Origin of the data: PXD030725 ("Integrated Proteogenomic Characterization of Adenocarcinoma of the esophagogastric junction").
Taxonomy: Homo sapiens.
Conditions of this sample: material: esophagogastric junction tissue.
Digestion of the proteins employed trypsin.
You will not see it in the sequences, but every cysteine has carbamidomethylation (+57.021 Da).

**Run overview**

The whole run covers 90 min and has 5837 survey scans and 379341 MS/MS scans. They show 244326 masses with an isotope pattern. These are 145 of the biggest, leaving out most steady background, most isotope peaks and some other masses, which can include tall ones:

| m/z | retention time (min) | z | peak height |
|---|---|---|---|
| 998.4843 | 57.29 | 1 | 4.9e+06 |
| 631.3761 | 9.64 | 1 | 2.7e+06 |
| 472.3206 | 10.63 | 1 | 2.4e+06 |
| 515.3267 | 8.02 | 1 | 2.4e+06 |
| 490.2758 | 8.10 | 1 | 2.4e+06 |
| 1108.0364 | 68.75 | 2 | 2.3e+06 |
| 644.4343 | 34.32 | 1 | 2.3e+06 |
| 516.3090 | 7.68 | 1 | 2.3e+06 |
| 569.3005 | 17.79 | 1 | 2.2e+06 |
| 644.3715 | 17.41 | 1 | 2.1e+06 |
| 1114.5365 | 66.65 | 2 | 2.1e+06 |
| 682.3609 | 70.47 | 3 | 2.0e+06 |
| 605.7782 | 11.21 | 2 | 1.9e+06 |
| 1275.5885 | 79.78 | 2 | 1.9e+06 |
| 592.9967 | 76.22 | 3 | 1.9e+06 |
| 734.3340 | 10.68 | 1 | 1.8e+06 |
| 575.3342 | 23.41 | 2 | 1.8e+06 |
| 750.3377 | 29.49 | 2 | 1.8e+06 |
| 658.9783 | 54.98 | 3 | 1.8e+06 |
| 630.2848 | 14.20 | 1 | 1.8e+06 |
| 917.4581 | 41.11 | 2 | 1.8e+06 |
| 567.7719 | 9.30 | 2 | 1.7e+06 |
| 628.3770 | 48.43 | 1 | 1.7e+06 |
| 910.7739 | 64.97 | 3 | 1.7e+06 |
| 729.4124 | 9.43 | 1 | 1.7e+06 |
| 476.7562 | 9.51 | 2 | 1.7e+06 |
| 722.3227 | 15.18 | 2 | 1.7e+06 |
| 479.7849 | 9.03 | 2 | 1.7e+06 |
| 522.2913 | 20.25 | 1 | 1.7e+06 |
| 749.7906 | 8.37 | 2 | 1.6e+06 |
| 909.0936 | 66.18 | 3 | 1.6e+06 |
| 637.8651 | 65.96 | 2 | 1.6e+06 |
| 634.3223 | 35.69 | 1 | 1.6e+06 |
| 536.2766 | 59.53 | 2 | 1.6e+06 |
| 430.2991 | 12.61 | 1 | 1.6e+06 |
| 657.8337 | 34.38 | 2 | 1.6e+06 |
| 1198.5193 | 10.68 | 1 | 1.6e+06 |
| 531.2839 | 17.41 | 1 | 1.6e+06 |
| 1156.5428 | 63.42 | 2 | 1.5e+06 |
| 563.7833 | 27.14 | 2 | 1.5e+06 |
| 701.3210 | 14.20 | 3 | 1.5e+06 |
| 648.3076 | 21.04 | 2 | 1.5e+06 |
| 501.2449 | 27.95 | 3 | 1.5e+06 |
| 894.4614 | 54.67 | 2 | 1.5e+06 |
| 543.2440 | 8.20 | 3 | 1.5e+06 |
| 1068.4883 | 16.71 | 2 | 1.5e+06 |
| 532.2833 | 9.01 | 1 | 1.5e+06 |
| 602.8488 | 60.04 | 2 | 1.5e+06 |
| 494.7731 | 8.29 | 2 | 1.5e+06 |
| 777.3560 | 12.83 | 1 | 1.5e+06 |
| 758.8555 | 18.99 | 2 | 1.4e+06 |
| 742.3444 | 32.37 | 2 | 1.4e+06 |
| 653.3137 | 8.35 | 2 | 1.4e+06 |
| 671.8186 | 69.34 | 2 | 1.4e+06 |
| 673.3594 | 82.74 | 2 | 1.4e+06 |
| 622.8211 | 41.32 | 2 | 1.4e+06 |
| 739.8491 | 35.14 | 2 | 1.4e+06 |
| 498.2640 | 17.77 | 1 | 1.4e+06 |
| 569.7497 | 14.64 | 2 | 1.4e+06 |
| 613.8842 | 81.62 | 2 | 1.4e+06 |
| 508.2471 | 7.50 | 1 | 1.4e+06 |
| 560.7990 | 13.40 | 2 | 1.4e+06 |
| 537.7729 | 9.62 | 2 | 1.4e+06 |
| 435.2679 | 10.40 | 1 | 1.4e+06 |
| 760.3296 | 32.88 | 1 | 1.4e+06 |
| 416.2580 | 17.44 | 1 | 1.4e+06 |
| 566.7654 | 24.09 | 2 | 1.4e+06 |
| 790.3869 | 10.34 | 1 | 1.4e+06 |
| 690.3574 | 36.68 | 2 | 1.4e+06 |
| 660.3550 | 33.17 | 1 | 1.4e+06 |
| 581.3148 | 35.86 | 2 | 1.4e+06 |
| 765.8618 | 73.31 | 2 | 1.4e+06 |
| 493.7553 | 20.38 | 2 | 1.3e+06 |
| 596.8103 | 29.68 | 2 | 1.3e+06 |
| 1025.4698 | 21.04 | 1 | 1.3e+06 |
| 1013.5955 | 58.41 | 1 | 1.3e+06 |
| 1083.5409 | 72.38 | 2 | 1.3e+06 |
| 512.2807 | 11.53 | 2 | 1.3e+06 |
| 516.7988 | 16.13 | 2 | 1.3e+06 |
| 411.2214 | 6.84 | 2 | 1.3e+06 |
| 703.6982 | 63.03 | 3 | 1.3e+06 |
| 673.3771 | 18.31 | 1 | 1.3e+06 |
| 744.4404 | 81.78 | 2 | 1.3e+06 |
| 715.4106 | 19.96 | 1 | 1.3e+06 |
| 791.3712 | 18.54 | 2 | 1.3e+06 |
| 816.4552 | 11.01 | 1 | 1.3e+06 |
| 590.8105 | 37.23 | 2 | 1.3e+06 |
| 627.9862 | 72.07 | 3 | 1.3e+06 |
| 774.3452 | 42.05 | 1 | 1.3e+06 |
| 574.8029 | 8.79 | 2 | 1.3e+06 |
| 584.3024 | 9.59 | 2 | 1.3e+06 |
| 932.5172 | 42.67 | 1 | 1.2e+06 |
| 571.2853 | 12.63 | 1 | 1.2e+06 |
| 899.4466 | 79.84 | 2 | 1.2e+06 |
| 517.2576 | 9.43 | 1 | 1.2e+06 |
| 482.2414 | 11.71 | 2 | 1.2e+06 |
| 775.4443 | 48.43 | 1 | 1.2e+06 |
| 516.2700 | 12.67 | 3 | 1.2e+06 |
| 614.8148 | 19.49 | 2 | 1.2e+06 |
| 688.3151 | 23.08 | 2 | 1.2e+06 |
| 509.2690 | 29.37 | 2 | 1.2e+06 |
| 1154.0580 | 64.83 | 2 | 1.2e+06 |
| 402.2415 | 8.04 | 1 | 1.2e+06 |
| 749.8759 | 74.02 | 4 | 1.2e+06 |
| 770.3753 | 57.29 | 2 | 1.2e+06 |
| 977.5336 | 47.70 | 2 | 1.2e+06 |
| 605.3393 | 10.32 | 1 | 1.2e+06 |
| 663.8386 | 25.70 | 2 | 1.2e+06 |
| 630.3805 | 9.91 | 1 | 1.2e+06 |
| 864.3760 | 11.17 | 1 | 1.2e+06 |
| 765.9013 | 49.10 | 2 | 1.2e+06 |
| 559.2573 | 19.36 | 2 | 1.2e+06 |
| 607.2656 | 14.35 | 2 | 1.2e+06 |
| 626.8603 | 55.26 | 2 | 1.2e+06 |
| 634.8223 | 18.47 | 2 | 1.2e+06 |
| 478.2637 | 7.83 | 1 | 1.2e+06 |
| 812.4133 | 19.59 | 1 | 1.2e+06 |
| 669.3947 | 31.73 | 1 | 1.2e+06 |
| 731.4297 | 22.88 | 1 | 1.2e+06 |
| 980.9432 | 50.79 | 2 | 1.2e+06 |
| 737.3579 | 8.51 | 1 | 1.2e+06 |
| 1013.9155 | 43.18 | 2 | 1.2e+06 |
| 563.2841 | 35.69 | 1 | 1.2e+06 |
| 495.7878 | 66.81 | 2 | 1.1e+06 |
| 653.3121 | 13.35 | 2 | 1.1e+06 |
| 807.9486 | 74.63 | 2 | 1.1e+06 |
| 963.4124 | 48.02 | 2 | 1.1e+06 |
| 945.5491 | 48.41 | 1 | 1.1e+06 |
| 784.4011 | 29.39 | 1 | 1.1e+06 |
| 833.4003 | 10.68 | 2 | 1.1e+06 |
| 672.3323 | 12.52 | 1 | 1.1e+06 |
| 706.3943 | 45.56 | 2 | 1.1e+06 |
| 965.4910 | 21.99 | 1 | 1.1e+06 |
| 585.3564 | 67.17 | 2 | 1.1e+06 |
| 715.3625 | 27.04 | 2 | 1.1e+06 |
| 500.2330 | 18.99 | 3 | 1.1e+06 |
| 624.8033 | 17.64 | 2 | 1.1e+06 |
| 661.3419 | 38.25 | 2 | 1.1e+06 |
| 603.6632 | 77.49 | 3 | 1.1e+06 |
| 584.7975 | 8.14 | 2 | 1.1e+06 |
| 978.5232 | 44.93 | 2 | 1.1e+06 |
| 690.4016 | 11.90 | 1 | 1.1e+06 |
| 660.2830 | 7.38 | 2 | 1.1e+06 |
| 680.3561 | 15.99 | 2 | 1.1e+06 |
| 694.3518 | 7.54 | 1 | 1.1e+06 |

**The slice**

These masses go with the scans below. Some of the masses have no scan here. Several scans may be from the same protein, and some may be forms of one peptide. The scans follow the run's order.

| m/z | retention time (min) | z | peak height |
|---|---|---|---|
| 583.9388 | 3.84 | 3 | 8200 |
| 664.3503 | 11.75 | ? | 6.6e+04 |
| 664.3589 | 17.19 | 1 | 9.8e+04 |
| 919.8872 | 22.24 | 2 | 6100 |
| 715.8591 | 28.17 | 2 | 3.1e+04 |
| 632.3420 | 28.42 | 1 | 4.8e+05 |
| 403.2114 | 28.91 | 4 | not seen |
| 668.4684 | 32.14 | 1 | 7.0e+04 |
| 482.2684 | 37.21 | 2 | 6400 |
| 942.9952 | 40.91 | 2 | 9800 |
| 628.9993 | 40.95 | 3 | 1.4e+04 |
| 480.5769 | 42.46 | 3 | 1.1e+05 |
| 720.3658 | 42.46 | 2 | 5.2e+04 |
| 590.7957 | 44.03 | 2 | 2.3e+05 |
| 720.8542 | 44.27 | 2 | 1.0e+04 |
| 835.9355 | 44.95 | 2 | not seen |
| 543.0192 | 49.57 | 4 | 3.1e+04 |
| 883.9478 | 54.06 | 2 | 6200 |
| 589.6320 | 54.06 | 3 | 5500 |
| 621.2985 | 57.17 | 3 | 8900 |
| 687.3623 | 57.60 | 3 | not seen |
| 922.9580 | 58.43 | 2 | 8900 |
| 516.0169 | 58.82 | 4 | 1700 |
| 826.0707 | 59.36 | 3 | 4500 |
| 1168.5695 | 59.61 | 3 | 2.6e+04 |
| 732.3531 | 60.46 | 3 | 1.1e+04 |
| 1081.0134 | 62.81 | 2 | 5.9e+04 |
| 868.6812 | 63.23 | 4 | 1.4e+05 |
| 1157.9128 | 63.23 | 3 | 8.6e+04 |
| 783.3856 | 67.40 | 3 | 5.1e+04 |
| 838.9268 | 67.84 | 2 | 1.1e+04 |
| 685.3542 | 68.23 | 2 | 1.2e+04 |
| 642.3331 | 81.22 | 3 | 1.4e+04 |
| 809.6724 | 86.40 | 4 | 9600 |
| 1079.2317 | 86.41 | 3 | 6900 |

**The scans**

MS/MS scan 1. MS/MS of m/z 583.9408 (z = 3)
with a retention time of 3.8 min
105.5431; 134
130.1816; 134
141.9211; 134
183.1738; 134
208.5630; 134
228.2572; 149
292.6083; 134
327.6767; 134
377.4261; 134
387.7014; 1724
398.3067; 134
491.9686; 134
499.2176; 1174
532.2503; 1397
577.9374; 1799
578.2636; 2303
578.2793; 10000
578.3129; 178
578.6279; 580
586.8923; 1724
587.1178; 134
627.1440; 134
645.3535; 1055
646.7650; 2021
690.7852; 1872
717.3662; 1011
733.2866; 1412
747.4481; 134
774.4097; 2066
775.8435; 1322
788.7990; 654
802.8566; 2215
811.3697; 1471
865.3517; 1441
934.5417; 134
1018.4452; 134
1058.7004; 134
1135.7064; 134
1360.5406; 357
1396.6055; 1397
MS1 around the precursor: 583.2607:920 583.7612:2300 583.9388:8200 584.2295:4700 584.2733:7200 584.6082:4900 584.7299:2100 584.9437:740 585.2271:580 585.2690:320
Peptide matches:
- KADSDSEDKGEESKPK: fairly high
Fragment assignments: y7^2 = 387.70, b5-H2O = 499.22, precursor-H2O^3 = 577.94, precursor-NH3^3 = 578.26, y6 = 717.37, b7 = 733.29, y7 = 774.41, y14^2 = 775.84, y15-NH3^2 = 802.86, y15^2 = 811.37, b13-H2O = 1360.54

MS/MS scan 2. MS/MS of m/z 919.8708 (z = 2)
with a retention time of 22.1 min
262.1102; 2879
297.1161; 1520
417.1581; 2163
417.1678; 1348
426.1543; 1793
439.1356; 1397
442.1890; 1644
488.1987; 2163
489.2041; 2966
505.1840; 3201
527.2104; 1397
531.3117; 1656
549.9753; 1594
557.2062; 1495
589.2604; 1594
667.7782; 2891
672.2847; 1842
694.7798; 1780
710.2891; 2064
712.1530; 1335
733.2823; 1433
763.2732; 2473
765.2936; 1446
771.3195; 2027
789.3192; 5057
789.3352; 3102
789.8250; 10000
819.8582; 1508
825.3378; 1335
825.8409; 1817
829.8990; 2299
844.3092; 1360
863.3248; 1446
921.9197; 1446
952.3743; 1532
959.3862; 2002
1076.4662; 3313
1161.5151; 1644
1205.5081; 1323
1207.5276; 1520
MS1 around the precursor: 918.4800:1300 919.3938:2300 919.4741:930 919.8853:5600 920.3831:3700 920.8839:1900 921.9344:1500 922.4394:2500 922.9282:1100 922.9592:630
Peptide matches:
- TAEN[Deamidated]ATSGETLEENEAGD: medium
Fragment assignments: b4 = 417.16, b5 = 488.20, y5 = 505.18, y7 = 763.27, y9-H2O = 959.39, b11 = 1076.47, b12 = 1205.51

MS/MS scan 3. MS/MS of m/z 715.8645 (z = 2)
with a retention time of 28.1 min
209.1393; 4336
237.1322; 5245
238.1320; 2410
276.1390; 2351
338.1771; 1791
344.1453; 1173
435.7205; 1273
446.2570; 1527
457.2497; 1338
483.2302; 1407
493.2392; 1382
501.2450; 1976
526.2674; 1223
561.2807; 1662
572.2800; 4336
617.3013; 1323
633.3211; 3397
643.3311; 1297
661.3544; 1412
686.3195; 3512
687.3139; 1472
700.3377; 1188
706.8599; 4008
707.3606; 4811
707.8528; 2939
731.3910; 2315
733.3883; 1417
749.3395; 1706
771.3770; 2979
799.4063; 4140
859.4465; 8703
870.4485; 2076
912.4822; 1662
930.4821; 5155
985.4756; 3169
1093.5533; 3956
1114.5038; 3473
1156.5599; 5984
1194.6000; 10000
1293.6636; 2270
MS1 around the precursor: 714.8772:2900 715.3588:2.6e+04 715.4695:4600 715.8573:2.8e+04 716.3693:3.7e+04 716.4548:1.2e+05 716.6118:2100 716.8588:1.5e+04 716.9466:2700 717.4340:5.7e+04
Peptide matches:
- HVTYAGAAVDELGK: high
Fragment assignments: a2 = 209.14, b2 = 237.13, b3 = 338.18, int(VDE) = 344.15, b9^2 = 435.72, y4 = 446.26, b4-H2O = 483.23, b10^2 = 493.24, b4 = 501.25, y5 = 561.28, b5 = 572.28, y6-NH3 = 643.33, b7 = 700.34, precursor-H2O^2 = 706.86, precursor-NH3^2 = 707.36, y7 = 731.39, b8 = 771.38, y9 = 859.45, b9 = 870.45, y10-H2O = 912.48, y10 = 930.48, b10 = 985.48, y11 = 1093.55, b11 = 1114.50, y12 = 1194.60, y13 = 1293.66

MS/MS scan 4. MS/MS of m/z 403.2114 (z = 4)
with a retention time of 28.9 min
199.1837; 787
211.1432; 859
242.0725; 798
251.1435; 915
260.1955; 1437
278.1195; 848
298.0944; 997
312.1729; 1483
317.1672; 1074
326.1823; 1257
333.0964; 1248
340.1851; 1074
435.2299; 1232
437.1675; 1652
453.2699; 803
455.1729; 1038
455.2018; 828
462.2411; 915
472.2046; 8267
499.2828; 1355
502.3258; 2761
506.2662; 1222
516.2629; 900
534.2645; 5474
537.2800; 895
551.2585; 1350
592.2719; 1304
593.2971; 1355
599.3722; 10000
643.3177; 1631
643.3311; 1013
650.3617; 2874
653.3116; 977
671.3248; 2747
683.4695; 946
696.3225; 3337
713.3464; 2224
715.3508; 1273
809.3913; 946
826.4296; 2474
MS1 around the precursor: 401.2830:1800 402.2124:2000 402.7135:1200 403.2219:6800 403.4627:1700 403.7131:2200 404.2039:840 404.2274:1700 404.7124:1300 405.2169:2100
Peptide matches:
- HLAPDHLLQICHR: high
Fragment assignments: y2 = 312.17, y3-NH3 = 455.17, y3 = 472.20, a5 = 506.27, b5 = 534.26, precursor^3 = 537.28, a6 = 643.33, b6-H2O = 653.31, b6 = 671.32, y5-NH3 = 696.32, y5 = 713.35, y6 = 826.43

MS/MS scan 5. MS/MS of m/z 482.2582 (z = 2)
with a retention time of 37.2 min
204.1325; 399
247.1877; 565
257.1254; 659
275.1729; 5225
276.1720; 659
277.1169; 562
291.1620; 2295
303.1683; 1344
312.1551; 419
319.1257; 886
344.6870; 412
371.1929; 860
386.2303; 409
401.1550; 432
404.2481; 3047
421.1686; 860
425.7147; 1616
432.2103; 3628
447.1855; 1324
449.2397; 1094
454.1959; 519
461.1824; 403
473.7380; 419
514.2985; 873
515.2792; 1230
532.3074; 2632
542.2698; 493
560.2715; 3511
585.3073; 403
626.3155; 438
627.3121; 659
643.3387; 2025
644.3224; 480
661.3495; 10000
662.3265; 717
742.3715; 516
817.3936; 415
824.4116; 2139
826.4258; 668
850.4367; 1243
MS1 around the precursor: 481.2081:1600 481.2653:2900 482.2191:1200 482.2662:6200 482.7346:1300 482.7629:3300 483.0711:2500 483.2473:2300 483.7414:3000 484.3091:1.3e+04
Peptide matches:
- [Delta:H(2)C(2)]-LYEQLSGK: fairly high
Fragment assignments: y2 = 204.13, a2 = 275.17, y3 = 291.16, b2 = 303.17, int(EQL) = 371.19, y4-H2O = 386.23, y4 = 404.25, int(YEQ) = 421.17, b3 = 432.21, precursor-NH3^2 = 473.74, y5-H2O = 514.30, y5-NH3 = 515.28, y5 = 532.31, b4 = 560.27, y6-H2O = 643.34, y6-NH3 = 644.32, y6 = 661.35, b6-H2O = 742.37, b7 = 817.39, y7 = 824.41

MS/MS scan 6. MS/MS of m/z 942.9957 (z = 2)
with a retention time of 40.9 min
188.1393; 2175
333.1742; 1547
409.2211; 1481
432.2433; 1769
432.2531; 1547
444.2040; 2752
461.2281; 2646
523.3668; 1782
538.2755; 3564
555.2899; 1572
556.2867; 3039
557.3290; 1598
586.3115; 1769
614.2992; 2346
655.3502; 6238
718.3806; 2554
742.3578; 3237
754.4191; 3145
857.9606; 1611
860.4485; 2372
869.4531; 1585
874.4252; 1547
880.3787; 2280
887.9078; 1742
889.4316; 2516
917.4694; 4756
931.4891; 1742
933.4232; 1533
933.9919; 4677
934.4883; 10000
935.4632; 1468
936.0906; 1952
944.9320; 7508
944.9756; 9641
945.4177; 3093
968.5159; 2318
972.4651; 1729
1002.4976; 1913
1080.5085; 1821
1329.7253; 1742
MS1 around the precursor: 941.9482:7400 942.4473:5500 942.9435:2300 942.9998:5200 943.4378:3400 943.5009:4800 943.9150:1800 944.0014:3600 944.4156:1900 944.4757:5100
Peptide matches:
- VAHTFVVDVAQGTQVTGR: high
Fragment assignments: b4 = 409.22, y4 = 432.25, b5-H2O = 538.28, b5 = 556.29, b6 = 655.35, y7 = 718.38, b7 = 754.42, y16^2 = 857.96, b8 = 869.45, y9 = 917.47, precursor-H2O^2 = 933.99, precursor-NH3^2 = 934.49, b9 = 968.52, y13 = 1329.73

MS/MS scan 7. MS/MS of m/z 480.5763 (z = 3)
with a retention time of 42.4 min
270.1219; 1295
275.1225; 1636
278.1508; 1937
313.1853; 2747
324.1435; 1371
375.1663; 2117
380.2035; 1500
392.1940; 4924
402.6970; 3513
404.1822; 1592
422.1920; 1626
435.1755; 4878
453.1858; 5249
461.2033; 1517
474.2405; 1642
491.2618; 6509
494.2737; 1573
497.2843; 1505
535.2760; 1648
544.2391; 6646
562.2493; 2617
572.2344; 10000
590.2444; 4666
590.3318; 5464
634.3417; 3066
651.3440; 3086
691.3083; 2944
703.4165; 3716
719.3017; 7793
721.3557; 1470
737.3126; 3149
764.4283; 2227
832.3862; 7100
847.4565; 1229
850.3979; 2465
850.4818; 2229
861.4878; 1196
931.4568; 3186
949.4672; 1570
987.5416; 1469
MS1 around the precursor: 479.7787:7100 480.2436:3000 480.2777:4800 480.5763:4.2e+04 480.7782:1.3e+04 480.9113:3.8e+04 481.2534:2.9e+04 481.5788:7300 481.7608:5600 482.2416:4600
Peptide matches:
- EWHHFLVVNMK: high
Fragment assignments: int(HH) = 275.12, y2 = 278.15, int(VVN) = 313.19, int(WH) = 324.14, y3-NH3 = 375.17, y3 = 392.19, int(HHF) = 422.19, b3-H2O = 435.18, b3 = 453.19, int(WHH) = 461.20, y4-NH3 = 474.24, y4 = 491.26, y8^2 = 494.27, int(HFLV) = 497.28, int(HHFL) = 535.28, a4 = 562.25, b4-H2O = 572.23, b4 = 590.24, y5 = 590.33, y6 = 703.42, b5-H2O = 719.30, b5 = 737.31, b6-H2O = 832.39, b6 = 850.40, y7 = 850.48, b7-H2O = 931.46, b7 = 949.47, y8 = 987.54

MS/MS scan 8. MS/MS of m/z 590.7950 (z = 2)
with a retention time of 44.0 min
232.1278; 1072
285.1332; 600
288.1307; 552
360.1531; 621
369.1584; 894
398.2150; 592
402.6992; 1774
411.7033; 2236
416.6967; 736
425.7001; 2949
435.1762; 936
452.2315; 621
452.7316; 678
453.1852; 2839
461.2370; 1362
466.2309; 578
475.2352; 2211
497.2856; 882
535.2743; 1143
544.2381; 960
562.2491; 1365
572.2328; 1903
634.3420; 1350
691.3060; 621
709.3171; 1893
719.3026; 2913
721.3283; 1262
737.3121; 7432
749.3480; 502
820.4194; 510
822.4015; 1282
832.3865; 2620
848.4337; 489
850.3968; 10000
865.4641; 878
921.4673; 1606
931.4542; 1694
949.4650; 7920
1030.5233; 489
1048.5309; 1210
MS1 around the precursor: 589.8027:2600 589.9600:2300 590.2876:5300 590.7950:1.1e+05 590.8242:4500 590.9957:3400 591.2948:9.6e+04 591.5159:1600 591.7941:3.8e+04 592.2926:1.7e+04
Relative to scan 7, this peptide measures about 259.13 Da lighter. Recurring here: scan 7's b3, b5, b6 and b7. Moved by the same mass: that scan's y4 to 232.13 (y2 here).
Peptide matches:
- EWHHFLVVN: high
Fragment assignments: y2 = 232.13, int(HF) = 285.13, a2 = 288.13, b5-H2O^2 = 360.15, b5^2 = 369.16, int(HFL) = 398.22, b6-H2O^2 = 416.70, b6^2 = 425.70, b3-H2O = 435.18, b3 = 453.19, b7-H2O^2 = 466.23, b7^2 = 475.24, int(HFLV) = 497.29, int(HHFL) = 535.27, b4-H2O = 572.23, a5 = 709.32, b5-H2O = 719.30, b5 = 737.31, a6 = 822.40, b6-H2O = 832.39, y7-NH3 = 848.43, b6 = 850.40, y7 = 865.46, a7 = 921.47, b7-H2O = 931.45, b7 = 949.47, b8-H2O = 1030.52, b8 = 1048.53

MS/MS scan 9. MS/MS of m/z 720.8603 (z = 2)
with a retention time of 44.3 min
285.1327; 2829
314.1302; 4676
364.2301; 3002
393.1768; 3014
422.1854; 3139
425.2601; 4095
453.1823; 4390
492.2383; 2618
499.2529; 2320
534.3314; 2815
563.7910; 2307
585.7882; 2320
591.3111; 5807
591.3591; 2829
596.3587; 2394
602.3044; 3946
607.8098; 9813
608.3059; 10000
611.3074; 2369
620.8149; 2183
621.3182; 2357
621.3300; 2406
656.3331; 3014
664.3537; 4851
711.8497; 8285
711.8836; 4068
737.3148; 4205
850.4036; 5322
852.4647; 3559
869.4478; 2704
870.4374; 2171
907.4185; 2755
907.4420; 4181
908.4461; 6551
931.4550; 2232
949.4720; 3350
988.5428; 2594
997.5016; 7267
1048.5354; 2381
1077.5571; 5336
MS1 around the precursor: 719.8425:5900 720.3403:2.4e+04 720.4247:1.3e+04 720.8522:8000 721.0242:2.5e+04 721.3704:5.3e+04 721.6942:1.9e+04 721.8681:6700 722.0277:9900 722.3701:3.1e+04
Peptide matches: unassigned

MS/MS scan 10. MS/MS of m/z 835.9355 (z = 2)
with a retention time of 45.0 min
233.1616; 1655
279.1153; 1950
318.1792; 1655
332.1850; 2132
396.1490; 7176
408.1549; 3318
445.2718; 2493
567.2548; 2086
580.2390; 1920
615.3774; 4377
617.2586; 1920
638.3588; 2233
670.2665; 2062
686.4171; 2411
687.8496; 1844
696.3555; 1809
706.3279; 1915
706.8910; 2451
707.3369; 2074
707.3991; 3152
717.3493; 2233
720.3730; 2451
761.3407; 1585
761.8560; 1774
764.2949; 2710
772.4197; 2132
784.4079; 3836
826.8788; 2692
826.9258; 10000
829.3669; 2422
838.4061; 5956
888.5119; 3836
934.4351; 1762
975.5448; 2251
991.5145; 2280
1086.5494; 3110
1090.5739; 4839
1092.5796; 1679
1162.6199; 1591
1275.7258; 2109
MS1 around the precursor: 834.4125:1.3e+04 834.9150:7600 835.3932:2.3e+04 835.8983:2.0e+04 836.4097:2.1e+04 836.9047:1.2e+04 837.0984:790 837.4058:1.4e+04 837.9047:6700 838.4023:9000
Peptide matches:
- HDNTVITAVNNMTLK: fairly high
Fragment assignments: b5 = 567.25, b13^2 = 706.33, y6 = 720.37, precursor-H2O^2 = 826.93, y9 = 991.51
Probably mixed in: FMETADSTTAAVLQGK, 2+, precursor 835.41. Ions: b2 = 279.12, y7 = 686.42, y9 = 888.51, y10 = 975.54, y11 = 1090.57

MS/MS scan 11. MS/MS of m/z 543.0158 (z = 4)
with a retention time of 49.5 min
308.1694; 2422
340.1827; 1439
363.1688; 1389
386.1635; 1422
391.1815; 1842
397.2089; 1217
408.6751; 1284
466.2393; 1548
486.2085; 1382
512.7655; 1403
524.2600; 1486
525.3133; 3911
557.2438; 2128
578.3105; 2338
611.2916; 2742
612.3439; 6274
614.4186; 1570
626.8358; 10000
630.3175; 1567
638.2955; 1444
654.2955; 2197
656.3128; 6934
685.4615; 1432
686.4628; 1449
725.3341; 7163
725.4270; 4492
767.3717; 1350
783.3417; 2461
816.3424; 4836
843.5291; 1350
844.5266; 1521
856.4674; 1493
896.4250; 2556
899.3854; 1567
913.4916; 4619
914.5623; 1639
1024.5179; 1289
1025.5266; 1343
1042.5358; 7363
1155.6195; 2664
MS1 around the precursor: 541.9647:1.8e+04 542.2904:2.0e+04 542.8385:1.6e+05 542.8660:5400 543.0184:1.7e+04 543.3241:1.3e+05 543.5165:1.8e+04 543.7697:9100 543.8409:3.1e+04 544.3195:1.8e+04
Peptide matches:
- VAHSFNCTPIEGMLSHQLK: high
Fragment assignments: b3 = 308.17, int(PIE) = 340.18, int(PIEG) = 397.21, b7^2 = 408.68, int(LSHQ) = 466.24, int(HSFN) = 486.21, y9-H2O^2 = 512.77, b5-H2O = 524.26, y4 = 525.31, y10^2 = 578.31, y5 = 612.34, y11^2 = 626.84, b6-H2O = 638.30, b6 = 656.31, y6 = 725.43, b7 = 816.34, y7 = 856.47, b8-H2O = 899.39, y8 = 913.49, y9-H2O = 1024.52, y9-H2O isotope = 1025.53, y9 = 1042.54, y10 = 1155.62
Probably mixed in: AVASAAAALVLK, 2+, precursor 542.84. Ions: y6 = 614.42, y7 = 685.46, y9 = 843.53, y10 = 914.56

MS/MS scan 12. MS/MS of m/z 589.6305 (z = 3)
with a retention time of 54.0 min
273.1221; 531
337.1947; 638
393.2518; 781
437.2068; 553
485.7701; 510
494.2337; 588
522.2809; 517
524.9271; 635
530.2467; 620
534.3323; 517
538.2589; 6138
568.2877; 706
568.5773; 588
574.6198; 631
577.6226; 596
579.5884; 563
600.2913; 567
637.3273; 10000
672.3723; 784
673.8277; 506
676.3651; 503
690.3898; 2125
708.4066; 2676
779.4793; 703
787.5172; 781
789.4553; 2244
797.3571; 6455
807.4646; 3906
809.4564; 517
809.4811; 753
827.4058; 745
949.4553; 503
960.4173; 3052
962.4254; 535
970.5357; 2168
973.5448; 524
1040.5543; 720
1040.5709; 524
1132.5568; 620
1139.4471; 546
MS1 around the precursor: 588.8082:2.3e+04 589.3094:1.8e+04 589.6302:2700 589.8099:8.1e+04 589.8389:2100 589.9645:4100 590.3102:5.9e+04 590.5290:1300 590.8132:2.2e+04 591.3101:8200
Peptide matches:
- ILGHLSSVYCVTFDR: high
Fragment assignments: y2-NH3 = 273.12, y3 = 437.21, b9^2 = 485.77, y8^2 = 530.25, b5 = 534.33, y4 = 538.26, y5 = 637.33, y11^2 = 673.83, b7-H2O = 690.39, b7 = 708.41, b8-H2O = 789.46, y6 = 797.36, b8 = 807.46, y14^2 = 827.41, y7 = 960.42, b9 = 970.54

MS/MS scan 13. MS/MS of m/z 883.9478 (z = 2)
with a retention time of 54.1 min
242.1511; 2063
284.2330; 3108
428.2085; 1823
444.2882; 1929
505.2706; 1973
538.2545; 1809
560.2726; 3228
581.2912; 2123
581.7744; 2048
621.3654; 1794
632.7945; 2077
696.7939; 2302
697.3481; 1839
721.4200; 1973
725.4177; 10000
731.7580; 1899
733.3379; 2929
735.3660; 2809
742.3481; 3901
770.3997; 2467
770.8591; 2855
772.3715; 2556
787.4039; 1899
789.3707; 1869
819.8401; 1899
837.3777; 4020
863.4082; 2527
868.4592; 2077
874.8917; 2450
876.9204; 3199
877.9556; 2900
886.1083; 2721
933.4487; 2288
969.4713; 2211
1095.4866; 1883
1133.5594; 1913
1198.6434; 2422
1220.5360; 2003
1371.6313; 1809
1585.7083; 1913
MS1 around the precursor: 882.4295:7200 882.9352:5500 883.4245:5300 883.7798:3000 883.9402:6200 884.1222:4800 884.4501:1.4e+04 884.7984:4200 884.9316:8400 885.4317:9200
Peptide matches:
- ILGHLSSVYCVTFDR: fairly high
Fragment assignments: y4 = 538.25, b6 = 621.37, y12-H2O^2 = 733.34, y12^2 = 742.35, y13^2 = 770.86

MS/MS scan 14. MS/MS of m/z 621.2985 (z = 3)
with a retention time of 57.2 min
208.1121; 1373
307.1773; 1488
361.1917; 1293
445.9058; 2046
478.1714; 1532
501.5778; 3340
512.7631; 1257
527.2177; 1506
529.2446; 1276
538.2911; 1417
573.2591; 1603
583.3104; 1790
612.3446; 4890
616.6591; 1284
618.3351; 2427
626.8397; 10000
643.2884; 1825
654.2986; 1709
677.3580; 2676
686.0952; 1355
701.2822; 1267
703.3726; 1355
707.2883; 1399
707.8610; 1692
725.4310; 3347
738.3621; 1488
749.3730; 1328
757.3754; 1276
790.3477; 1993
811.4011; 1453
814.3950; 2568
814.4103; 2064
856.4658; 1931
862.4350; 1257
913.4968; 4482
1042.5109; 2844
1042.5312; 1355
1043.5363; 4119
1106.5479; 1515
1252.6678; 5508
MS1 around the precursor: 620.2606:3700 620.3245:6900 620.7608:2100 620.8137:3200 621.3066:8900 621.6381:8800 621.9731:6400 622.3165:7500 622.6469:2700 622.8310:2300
Relative to scan 11, the neutral mass is about 307.16 Da lighter. Shared peaks include scan 11's y5, y6, y7, y8, y9 and y11^2.
Peptide matches:
- SFNCTPIEGMLSHQLK: high
Fragment assignments: y9-H2O^2 = 512.76, y5 = 612.34, y11-NH3^2 = 618.34, y11^2 = 626.84, y12^2 = 677.36, b6 = 707.29, y6 = 725.43, y13^2 = 757.38, y14^2 = 814.40, y7 = 856.47, y8 = 913.50, y9 = 1042.53, y11 = 1252.67

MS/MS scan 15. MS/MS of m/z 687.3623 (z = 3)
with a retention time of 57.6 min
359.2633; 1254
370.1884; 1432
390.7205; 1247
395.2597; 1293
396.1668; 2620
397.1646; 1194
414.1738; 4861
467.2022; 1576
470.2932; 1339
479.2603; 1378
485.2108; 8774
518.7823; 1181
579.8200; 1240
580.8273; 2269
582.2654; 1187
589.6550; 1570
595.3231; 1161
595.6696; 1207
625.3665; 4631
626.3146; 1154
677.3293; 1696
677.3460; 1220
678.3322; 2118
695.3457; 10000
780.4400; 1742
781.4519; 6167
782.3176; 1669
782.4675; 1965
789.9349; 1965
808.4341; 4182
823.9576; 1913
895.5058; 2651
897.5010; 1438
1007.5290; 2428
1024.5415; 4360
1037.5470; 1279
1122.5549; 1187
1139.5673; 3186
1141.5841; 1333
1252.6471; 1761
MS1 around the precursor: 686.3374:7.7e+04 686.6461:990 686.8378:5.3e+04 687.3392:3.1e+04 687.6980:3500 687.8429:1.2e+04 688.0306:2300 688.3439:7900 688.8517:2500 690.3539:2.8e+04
Peptide matches:
- EFHAPLIIDENGVHELVK: high
Fragment assignments: y3 = 359.26, b3-H2O = 396.17, b3 = 414.17, b4-H2O = 467.20, y4-H2O = 470.29, int(VHEL) = 479.26, b4 = 485.21, b9^2 = 518.78, b5 = 582.27, y16^3 = 595.32, y5 = 625.37, b6-H2O = 677.35, b6 = 695.35, a7 = 780.44, y7 = 781.45, b7 = 808.43, y15^2 = 823.96, y8 = 895.51, y9-NH3 = 1007.53, y9 = 1024.54, y10-NH3 = 1122.55, y10 = 1139.57, y11 = 1252.65

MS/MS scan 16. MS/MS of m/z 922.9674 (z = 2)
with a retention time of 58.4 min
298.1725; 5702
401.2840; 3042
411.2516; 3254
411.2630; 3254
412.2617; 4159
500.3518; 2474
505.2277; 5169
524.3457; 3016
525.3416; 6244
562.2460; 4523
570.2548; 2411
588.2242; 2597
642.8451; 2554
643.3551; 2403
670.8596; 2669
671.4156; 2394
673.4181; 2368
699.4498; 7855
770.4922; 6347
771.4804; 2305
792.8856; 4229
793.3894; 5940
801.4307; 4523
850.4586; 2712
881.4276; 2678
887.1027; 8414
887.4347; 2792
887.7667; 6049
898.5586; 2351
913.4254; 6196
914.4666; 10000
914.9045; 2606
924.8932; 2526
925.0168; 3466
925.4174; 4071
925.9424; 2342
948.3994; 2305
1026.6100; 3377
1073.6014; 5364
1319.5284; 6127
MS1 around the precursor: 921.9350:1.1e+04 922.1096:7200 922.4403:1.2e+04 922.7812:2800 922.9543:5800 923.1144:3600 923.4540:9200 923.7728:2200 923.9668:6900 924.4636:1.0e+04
Peptide matches:
- FLEDGPCQQAAQVLIR: high
Fragment assignments: y3 = 401.28, y4 = 500.35, b4 = 505.23, b5 = 562.25, y12^2 = 670.86, y6 = 699.45, y7 = 770.49, y14^2 = 792.89, y14^2 isotope = 793.39, y8 = 898.56, precursor-NH3^2 = 914.47, y9 = 1026.61

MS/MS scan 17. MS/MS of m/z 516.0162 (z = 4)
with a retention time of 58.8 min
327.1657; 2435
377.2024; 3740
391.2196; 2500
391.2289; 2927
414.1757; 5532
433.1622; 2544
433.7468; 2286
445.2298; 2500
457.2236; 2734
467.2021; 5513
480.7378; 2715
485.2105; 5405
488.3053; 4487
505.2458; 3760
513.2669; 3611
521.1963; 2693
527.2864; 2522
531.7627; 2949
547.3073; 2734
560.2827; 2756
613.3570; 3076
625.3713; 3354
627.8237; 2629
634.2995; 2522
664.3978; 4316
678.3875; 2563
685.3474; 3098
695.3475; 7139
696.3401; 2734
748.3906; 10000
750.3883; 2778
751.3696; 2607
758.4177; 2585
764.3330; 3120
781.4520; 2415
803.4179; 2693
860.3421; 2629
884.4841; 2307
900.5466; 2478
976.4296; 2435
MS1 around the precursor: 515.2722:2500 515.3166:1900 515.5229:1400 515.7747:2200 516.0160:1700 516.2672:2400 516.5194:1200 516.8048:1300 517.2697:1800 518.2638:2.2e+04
Relative to scan 15, this peptide measures about 0.97 Da heavier. Recurring here: that scan's b3, b4, b6, y5 and y7.
Peptide matches:
- EFHAPLIIDEN[Deamidated]GVHELVK: fairly high
Fragment assignments: y7^2 = 391.23, b3 = 414.18, b4-H2O = 467.20, b4 = 485.21, y4 = 488.31, y9^2 = 513.27, y5 = 625.37, b6 = 695.35, y7 = 781.45

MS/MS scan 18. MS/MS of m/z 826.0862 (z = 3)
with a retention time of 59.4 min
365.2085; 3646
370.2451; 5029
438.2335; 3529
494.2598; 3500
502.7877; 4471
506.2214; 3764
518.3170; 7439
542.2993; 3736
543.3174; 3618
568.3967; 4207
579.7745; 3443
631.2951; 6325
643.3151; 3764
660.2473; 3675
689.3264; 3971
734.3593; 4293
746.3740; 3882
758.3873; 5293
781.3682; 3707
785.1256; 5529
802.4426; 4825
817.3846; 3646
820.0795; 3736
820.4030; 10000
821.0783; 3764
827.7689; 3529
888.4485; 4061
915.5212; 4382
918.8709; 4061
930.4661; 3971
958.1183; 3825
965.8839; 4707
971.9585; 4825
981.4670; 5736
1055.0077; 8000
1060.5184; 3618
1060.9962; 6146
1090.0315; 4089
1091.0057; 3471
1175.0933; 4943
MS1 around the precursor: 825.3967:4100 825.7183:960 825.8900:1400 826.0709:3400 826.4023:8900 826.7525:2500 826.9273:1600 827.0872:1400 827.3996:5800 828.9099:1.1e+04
Peptide matches:
- KGIAFPTSISVNNCVCHFSPLK: fairly high
Fragment assignments: b4 = 370.25, y8^2 = 494.26, y10^2 = 631.30, y13^2 = 781.37, b8 = 802.44, precursor-H2O^3 = 820.08, precursor-NH3^3 = 820.40, y7 = 888.45, b9 = 915.52, y17-NH3^2 = 971.96, b19^2 = 1060.52

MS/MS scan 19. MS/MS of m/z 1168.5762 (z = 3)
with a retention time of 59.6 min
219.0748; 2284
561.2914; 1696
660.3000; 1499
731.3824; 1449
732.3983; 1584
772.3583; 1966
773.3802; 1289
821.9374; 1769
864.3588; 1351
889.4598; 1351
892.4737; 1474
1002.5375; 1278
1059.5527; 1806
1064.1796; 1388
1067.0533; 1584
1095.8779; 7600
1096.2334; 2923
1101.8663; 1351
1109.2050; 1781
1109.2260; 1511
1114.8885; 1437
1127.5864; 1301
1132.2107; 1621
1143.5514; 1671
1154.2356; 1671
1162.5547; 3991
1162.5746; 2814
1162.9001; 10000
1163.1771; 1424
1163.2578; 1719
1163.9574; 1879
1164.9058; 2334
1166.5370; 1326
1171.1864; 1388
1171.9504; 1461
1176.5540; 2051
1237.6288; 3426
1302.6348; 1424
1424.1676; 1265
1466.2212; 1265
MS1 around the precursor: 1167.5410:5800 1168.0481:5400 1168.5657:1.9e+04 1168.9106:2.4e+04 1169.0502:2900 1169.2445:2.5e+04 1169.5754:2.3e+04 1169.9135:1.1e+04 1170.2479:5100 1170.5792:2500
Peptide matches:
- W[Dioxidation]SGPLSLQEVDEQPQHPLHVTYAGAAVDELGK: low
Fragment assignments: y5 = 561.29, b6 = 660.30, y7 = 731.38, b7 = 773.38, y17^2 = 889.46, y31^3 = 1095.88, precursor-H2O^3 = 1162.57, precursor-NH3^3 = 1162.90, y23^2 = 1237.63, y27^2 = 1466.22

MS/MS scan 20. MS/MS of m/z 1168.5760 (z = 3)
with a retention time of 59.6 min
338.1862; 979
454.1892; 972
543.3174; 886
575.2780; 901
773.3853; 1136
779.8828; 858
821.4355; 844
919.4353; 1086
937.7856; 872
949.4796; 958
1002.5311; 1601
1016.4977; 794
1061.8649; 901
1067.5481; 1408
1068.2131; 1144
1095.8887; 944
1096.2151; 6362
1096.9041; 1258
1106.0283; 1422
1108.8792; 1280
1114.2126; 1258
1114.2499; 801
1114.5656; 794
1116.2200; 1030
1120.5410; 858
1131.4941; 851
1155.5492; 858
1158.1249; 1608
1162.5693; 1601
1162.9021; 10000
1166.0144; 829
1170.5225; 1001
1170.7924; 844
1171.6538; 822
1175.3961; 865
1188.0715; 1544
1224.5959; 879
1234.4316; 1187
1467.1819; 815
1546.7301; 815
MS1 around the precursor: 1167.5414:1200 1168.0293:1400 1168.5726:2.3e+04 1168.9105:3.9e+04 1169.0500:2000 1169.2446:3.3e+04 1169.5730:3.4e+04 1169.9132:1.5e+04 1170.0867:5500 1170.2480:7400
Peptide matches:
- W[Dioxidation]SGPLSLQEVDEQPQHPLHVTYAGAAVDELGK: very low
Fragment assignments: b7 = 773.39, y31^3 = 1095.89, b19^2 = 1106.03, b20^2 = 1155.55, precursor-H2O^3 = 1162.57, precursor-NH3^3 = 1162.90, y22^2 = 1188.07

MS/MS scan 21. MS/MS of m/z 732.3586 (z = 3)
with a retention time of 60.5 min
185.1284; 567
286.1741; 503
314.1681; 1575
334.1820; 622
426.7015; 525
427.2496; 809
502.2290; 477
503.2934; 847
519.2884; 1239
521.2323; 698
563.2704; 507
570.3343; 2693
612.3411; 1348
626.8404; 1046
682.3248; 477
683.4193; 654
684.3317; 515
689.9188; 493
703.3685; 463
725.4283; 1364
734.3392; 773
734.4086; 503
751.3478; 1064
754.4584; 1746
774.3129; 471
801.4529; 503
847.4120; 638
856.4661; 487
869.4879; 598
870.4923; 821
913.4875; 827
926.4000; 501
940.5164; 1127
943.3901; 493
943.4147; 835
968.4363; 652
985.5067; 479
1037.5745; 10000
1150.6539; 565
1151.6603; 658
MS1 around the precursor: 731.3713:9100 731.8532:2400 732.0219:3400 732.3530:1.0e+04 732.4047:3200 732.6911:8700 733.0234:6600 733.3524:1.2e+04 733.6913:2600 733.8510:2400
Peptide matches:
- [Delta:H(2)C(2)]-VAHSFNCTPIEGMLSHQLK: very low
Fragment assignments: b3 = 334.18, y5 = 612.34, y11^2 = 626.84, b6 = 682.32, y6 = 725.43, y7 = 856.47, y8 = 913.49, b8 = 943.41, b17^2 = 968.44

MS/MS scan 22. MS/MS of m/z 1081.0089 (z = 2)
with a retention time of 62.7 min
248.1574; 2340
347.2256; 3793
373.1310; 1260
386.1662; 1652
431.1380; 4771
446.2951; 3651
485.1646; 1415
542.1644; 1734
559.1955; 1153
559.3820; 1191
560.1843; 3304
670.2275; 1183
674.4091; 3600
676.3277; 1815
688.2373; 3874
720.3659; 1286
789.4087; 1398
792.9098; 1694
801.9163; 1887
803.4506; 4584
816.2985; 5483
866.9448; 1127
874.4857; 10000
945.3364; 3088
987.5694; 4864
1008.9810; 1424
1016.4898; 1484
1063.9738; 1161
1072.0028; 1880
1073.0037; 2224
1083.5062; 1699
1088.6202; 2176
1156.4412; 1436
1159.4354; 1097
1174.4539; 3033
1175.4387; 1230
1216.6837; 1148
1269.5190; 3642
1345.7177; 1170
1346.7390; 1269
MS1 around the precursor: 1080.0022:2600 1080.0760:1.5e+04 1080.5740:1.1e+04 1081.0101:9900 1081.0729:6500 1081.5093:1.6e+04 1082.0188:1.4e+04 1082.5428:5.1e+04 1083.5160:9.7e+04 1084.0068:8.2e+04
Peptide matches:
- [Acetyl]-SGEDEQQEQTIAEDLVVTK: high
Fragment assignments: y2 = 248.16, y3 = 347.23, int(EQQ) = 386.17, b4 = 431.14, y4 = 446.30, b5-H2O = 542.16, y5 = 559.38, b5 = 560.18, b6-H2O = 670.23, y6 = 674.41, b6 = 688.24, y14-NH3^2 = 792.91, y7 = 803.45, b7 = 816.30, y8 = 874.49, b8 = 945.34, y9 = 987.57, y18^2 = 1016.49, precursor-H2O^2 = 1072.00, y10 = 1088.62, b10-H2O = 1156.44, b10 = 1174.45, y11 = 1216.68, b11-H2O = 1269.52, y12 = 1345.72

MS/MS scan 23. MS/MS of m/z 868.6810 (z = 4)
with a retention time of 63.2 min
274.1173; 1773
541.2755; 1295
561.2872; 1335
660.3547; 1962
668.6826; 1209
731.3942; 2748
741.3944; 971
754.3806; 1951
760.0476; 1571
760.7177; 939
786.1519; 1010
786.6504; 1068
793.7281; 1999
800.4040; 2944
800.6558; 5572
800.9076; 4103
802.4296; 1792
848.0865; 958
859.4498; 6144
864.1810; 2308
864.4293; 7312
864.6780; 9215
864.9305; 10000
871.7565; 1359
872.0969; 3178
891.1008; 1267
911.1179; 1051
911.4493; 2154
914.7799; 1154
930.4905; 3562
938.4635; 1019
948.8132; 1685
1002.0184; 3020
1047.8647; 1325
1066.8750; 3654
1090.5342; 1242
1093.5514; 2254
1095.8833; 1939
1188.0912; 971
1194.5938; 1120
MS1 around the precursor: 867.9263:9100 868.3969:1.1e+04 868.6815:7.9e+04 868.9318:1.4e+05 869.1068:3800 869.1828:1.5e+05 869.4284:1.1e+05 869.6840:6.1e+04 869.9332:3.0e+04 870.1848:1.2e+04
Compared with scan 3, the neutral mass is about 2040.98 Da heavier. Shared peaks include scan 3's y5, y7, y9, y10, y11 and y12.
Peptide matches:
- WSGPLSLQEVDEQPQHPLHVTYAGAAVDELGK: high
Fragment assignments: b2 = 274.12, b5 = 541.28, y5 = 561.29, y6 = 660.35, y7 = 731.39, b7 = 741.39, b20^3 = 760.05, y29^4 = 786.15, b21^3 = 793.73, y30^4 = 800.40, y30^4 isotope = 800.66, y30^4 2nd isotope = 800.91, y8 = 802.43, b22^3 = 848.09, y9 = 859.45, precursor-H2O^4 = 864.18, precursor-NH3^4 = 864.43, precursor-NH3^4 isotope = 864.68, precursor-NH3^4 2nd isotope = 864.93, b23^3 = 871.76, b23^3 isotope = 872.10, y25^3 = 911.12, y25^3 isotope = 911.45, y10 = 930.49, y26^3 = 948.81, y19^2 = 1002.02, y29^3 = 1047.86, y30^3 = 1066.88, y11 = 1093.55, y31^3 = 1095.88, y22^2 = 1188.09, y12 = 1194.59

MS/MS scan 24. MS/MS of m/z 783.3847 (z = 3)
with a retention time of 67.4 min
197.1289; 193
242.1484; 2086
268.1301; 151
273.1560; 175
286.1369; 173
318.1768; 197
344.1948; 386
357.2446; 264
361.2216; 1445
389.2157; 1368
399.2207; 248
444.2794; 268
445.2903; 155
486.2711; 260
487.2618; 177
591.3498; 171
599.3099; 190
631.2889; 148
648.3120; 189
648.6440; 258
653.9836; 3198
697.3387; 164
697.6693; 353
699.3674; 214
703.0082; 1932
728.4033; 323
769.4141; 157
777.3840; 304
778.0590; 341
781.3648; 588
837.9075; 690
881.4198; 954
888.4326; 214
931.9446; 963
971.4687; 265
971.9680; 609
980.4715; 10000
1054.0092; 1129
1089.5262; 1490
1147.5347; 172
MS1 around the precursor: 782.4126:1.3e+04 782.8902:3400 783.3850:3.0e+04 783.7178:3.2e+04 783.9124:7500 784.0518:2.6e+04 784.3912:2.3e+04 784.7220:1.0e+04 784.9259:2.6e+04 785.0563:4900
Against scan 18, the neutral mass is about 128.10 Da lighter. The peaks in common include scan 18's y7, y10^2 and y13^2. Moved by the same mass: scan 18's b4 to 242.15 (b3 here).
Peptide matches:
- GIAFPTSISVNNCVCHFSPLK: high
Fragment assignments: b3 = 242.15, int(PTS-H2O) = 268.13, int(PTS) = 286.14, y3 = 357.24, a4 = 361.22, b4 = 389.22, int(PTSI) = 399.22, y4 = 444.28, b5 = 486.27, y5 = 591.35, y10^2 = 631.29, y18^3 = 703.01, y6 = 728.40, b8-H2O = 769.41, precursor-H2O^3 = 777.38, y13^2 = 781.36, y14^2 = 837.91, y15^2 = 881.42, y7 = 888.43, y16^2 = 931.94, y17-H2O^2 = 971.47, y17-NH3^2 = 971.97, y17^2 = 980.47, y18^2 = 1054.01, y19^2 = 1089.53, y9 = 1147.53

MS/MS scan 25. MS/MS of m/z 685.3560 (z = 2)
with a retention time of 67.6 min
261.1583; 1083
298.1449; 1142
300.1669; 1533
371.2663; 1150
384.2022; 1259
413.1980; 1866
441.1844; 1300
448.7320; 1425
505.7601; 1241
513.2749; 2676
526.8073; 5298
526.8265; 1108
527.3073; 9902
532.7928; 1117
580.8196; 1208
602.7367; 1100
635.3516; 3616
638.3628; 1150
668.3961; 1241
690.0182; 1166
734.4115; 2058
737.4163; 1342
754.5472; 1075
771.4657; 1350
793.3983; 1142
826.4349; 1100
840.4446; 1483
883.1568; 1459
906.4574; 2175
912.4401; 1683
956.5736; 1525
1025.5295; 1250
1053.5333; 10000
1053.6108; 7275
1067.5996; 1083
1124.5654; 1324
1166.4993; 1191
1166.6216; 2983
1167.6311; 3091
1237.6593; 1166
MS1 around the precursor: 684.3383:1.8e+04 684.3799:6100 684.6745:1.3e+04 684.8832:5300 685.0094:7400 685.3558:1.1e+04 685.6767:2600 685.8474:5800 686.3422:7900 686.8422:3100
Peptide matches:
- IDLGVHVDGFIAN: high
Fragment assignments: y10-H2O^2 = 505.76, b6 = 635.35, b7 = 734.41, b9 = 906.46, b10 = 1053.53, y11-NH3 = 1124.57, b11 = 1166.62, b11 isotope = 1167.63, b12 = 1237.66

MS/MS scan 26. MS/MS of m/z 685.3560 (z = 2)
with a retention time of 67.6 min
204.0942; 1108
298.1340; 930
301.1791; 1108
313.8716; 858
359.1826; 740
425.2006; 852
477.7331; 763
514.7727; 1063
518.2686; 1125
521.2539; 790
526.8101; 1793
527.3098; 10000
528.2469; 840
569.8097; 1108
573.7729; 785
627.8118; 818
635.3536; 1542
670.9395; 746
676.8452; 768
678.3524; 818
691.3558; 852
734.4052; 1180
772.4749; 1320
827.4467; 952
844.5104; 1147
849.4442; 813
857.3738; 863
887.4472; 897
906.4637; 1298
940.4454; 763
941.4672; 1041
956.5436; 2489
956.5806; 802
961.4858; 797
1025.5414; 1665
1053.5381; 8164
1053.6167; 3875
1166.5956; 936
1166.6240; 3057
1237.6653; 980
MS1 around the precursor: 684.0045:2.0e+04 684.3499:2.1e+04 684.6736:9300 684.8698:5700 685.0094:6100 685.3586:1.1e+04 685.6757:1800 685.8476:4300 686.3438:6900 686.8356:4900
Same precursor as scan 25 and at about the same time. Shared peaks include scan 25's b6, b7, b9, b10, b11 and b12.
Peptide matches:
- IDLGVHVDGFIAN: high
Fragment assignments: y2 = 204.09, y9-NH3^2 = 477.73, b10-H2O^2 = 518.27, b6 = 635.35, precursor-NH3^2 = 676.85, b7 = 734.41, b8 = 849.44, b9 = 906.46, a10 = 1025.54, b10 = 1053.54, b11 = 1166.62, b12 = 1237.67

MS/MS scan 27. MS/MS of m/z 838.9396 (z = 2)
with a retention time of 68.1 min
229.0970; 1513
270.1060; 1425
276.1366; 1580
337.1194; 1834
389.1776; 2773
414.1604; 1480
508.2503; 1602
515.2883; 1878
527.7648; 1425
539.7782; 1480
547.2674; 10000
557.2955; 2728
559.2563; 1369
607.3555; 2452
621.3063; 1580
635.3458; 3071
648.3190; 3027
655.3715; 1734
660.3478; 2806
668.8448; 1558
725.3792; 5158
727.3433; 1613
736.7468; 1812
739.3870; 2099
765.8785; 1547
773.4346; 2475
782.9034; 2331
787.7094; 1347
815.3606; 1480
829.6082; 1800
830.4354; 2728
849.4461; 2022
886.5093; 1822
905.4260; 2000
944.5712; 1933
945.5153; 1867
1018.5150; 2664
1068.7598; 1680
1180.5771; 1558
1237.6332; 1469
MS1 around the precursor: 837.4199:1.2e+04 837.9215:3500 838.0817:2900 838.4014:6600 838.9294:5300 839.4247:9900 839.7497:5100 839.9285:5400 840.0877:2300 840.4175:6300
Peptide matches:
- IDLGVHVDGFIANVAH: very low
Fragment assignments: a6 = 607.36, b6 = 635.35, precursor-NH3^2 = 830.44, b8 = 849.45, b12 = 1237.63

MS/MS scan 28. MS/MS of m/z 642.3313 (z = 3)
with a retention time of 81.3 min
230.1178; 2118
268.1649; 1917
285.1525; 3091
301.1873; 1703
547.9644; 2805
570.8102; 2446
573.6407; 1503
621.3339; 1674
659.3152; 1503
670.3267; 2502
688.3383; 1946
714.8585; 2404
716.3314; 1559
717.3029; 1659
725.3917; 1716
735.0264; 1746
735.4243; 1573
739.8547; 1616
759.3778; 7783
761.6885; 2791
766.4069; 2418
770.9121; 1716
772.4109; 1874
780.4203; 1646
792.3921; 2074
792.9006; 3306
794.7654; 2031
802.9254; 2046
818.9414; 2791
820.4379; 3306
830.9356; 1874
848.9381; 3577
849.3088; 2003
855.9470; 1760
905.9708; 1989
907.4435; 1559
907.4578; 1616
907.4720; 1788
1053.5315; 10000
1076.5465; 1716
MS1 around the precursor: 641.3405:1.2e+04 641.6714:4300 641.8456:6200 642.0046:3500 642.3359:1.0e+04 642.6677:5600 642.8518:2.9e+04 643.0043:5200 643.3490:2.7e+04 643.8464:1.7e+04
Peptide matches:
- IDLGVHVDGFIANVAHTF: fairly high
Fragment assignments: int(ANV) = 285.15, y6-H2O = 670.33, y6 = 688.34, y7 = 759.38, y15^2 = 792.39, y15^2 isotope = 792.90, y16^2 = 848.94, b10 = 1053.53, y10 = 1076.55

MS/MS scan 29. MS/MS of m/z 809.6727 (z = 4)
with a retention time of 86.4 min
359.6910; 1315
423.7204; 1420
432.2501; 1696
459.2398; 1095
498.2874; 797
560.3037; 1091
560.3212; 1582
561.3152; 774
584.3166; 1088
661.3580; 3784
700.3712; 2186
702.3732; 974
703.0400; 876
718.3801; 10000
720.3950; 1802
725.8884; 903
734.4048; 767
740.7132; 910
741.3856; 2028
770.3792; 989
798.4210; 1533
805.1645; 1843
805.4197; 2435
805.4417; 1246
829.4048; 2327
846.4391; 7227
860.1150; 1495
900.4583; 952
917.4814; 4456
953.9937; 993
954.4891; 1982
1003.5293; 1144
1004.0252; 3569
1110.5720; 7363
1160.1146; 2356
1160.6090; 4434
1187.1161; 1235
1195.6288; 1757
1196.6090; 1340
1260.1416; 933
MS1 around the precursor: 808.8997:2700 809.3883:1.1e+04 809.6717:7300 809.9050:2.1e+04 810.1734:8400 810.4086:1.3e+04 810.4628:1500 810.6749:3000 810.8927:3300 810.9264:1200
Against scan 6, the neutral mass is about 1350.68 Da heavier. Recurring here: that scan's y4, y7 and y9.
Peptide matches:
- IDLGVHVDGFIANVAHTFVVDVAQGTQVTGR: fairly high
Fragment assignments: y7^2 = 359.69, y8^2 = 423.72, y4 = 432.25, y9^2 = 459.24, b5 = 498.29, y5 = 560.32, y6 = 661.36, y7-H2O = 700.37, b20^3 = 702.37, y7 = 718.38, b14^2 = 725.89, b7 = 734.40, b21^3 = 740.71, precursor-H2O^4 = 805.16, precursor-NH3^4 = 805.42, y8-NH3 = 829.40, y8 = 846.44, y9-NH3 = 900.46, y9 = 917.48, b18^2 = 953.99, b18^2 isotope = 954.49, b19^2 = 1003.53, b21^2 = 1110.57, b22^2 = 1160.11, b22^2 isotope = 1160.61, b23-NH3^2 = 1187.12, b23^2 = 1195.63

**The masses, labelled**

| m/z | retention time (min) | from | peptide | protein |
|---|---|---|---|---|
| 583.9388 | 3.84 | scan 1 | KADSDSEDKGEESKPK | CBX1 |
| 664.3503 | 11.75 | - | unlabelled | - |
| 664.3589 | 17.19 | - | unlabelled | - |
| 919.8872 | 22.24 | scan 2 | TAEN[Deamidated]ATSGETLEENEAGD (uncertain) | PA2G4, if the peptide is right |
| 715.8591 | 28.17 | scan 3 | HVTYAGAAVDELGK | PEBP1 |
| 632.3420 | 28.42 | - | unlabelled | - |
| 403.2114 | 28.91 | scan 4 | HLAPDHLLQICHR | PHIP |
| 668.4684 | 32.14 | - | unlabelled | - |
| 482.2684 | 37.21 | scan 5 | [Delta:H(2)C(2)]-LYEQLSGK | PEBP1 |
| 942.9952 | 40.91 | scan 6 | VAHTFVVDVAQGTQVTGR | PA2G4 |
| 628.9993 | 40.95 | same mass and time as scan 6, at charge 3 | VAHTFVVDVAQGTQVTGR | PA2G4 |
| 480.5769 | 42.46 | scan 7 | EWHHFLVVNMK | PEBP1 |
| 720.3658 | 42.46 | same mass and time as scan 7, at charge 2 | EWHHFLVVNMK | PEBP1 |
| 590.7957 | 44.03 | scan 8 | EWHHFLVVN | PEBP1 |
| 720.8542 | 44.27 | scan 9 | unlabelled | - |
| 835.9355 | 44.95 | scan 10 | HDNTVITAVNNMTLK | PHIP |
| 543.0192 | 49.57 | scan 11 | VAHSFNCTPIEGMLSHQLK | PA2G4 |
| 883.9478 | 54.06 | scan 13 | ILGHLSSVYCVTFDR | PHIP |
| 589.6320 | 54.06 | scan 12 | ILGHLSSVYCVTFDR | PHIP |
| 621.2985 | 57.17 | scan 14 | SFNCTPIEGMLSHQLK | PA2G4 |
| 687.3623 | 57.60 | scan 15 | EFHAPLIIDENGVHELVK | UAP1 |
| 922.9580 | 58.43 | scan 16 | FLEDGPCQQAAQVLIR | PHIP |
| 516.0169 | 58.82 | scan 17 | EFHAPLIIDEN[Deamidated]GVHELVK | UAP1 |
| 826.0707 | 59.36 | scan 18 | KGIAFPTSISVNNCVCHFSPLK | PA2G4 |
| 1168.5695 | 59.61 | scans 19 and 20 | W[Dioxidation]SGPLSLQEVDEQPQHPLHVTYAGAAVDELGK (only a guess) | PEBP1, if the peptide is right |
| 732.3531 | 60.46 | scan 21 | [Delta:H(2)C(2)]-VAHSFNCTPIEGMLSHQLK (only a guess) | PA2G4, if the peptide is right |
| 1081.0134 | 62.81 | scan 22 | [Acetyl]-SGEDEQQEQTIAEDLVVTK | PA2G4 |
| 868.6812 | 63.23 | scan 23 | WSGPLSLQEVDEQPQHPLHVTYAGAAVDELGK | PEBP1 |
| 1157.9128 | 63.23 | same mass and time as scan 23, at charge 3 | WSGPLSLQEVDEQPQHPLHVTYAGAAVDELGK | PEBP1 |
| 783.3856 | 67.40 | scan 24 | GIAFPTSISVNNCVCHFSPLK | PA2G4 |
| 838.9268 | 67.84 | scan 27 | IDLGVHVDGFIANVAH (only a guess) | PA2G4, if the peptide is right |
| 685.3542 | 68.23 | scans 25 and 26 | IDLGVHVDGFIAN | PA2G4 |
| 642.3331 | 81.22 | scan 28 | IDLGVHVDGFIANVAHTF | PA2G4 |
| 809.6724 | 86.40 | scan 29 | IDLGVHVDGFIANVAHTFVVDVAQGTQVTGR | PA2G4 |
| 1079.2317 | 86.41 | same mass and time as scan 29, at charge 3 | IDLGVHVDGFIANVAHTFVVDVAQGTQVTGR | PA2G4 |

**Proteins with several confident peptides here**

- Scans 3, 5, 7, 8 and 23: 5 peptides of Phosphatidylethanolamine-binding protein 1 (PEBP1, P30086). These scans cover residues 8-39, 83-93 and 180-187 of its 187 residues. Scans 19 and 20 may belong here too.
- Scans 4, 10, 12, 13 and 16: 4 peptides of PH-interacting protein (PHIP, Q8WWQ0). These scans cover residues 22-37, 69-81, 179-193 and 435-449 of its 1821 residues.
- Scans 6, 11, 14, 18, 22, 24, 25, 26, 28 and 29: 9 peptides of Proliferation-associated protein 2G4 (PA2G4, Q9UQ80). These scans cover residues 2-20, 72-93, 108-138 and 173-191 of its 394 residues. Scans 2, 21 and 27 may belong here too.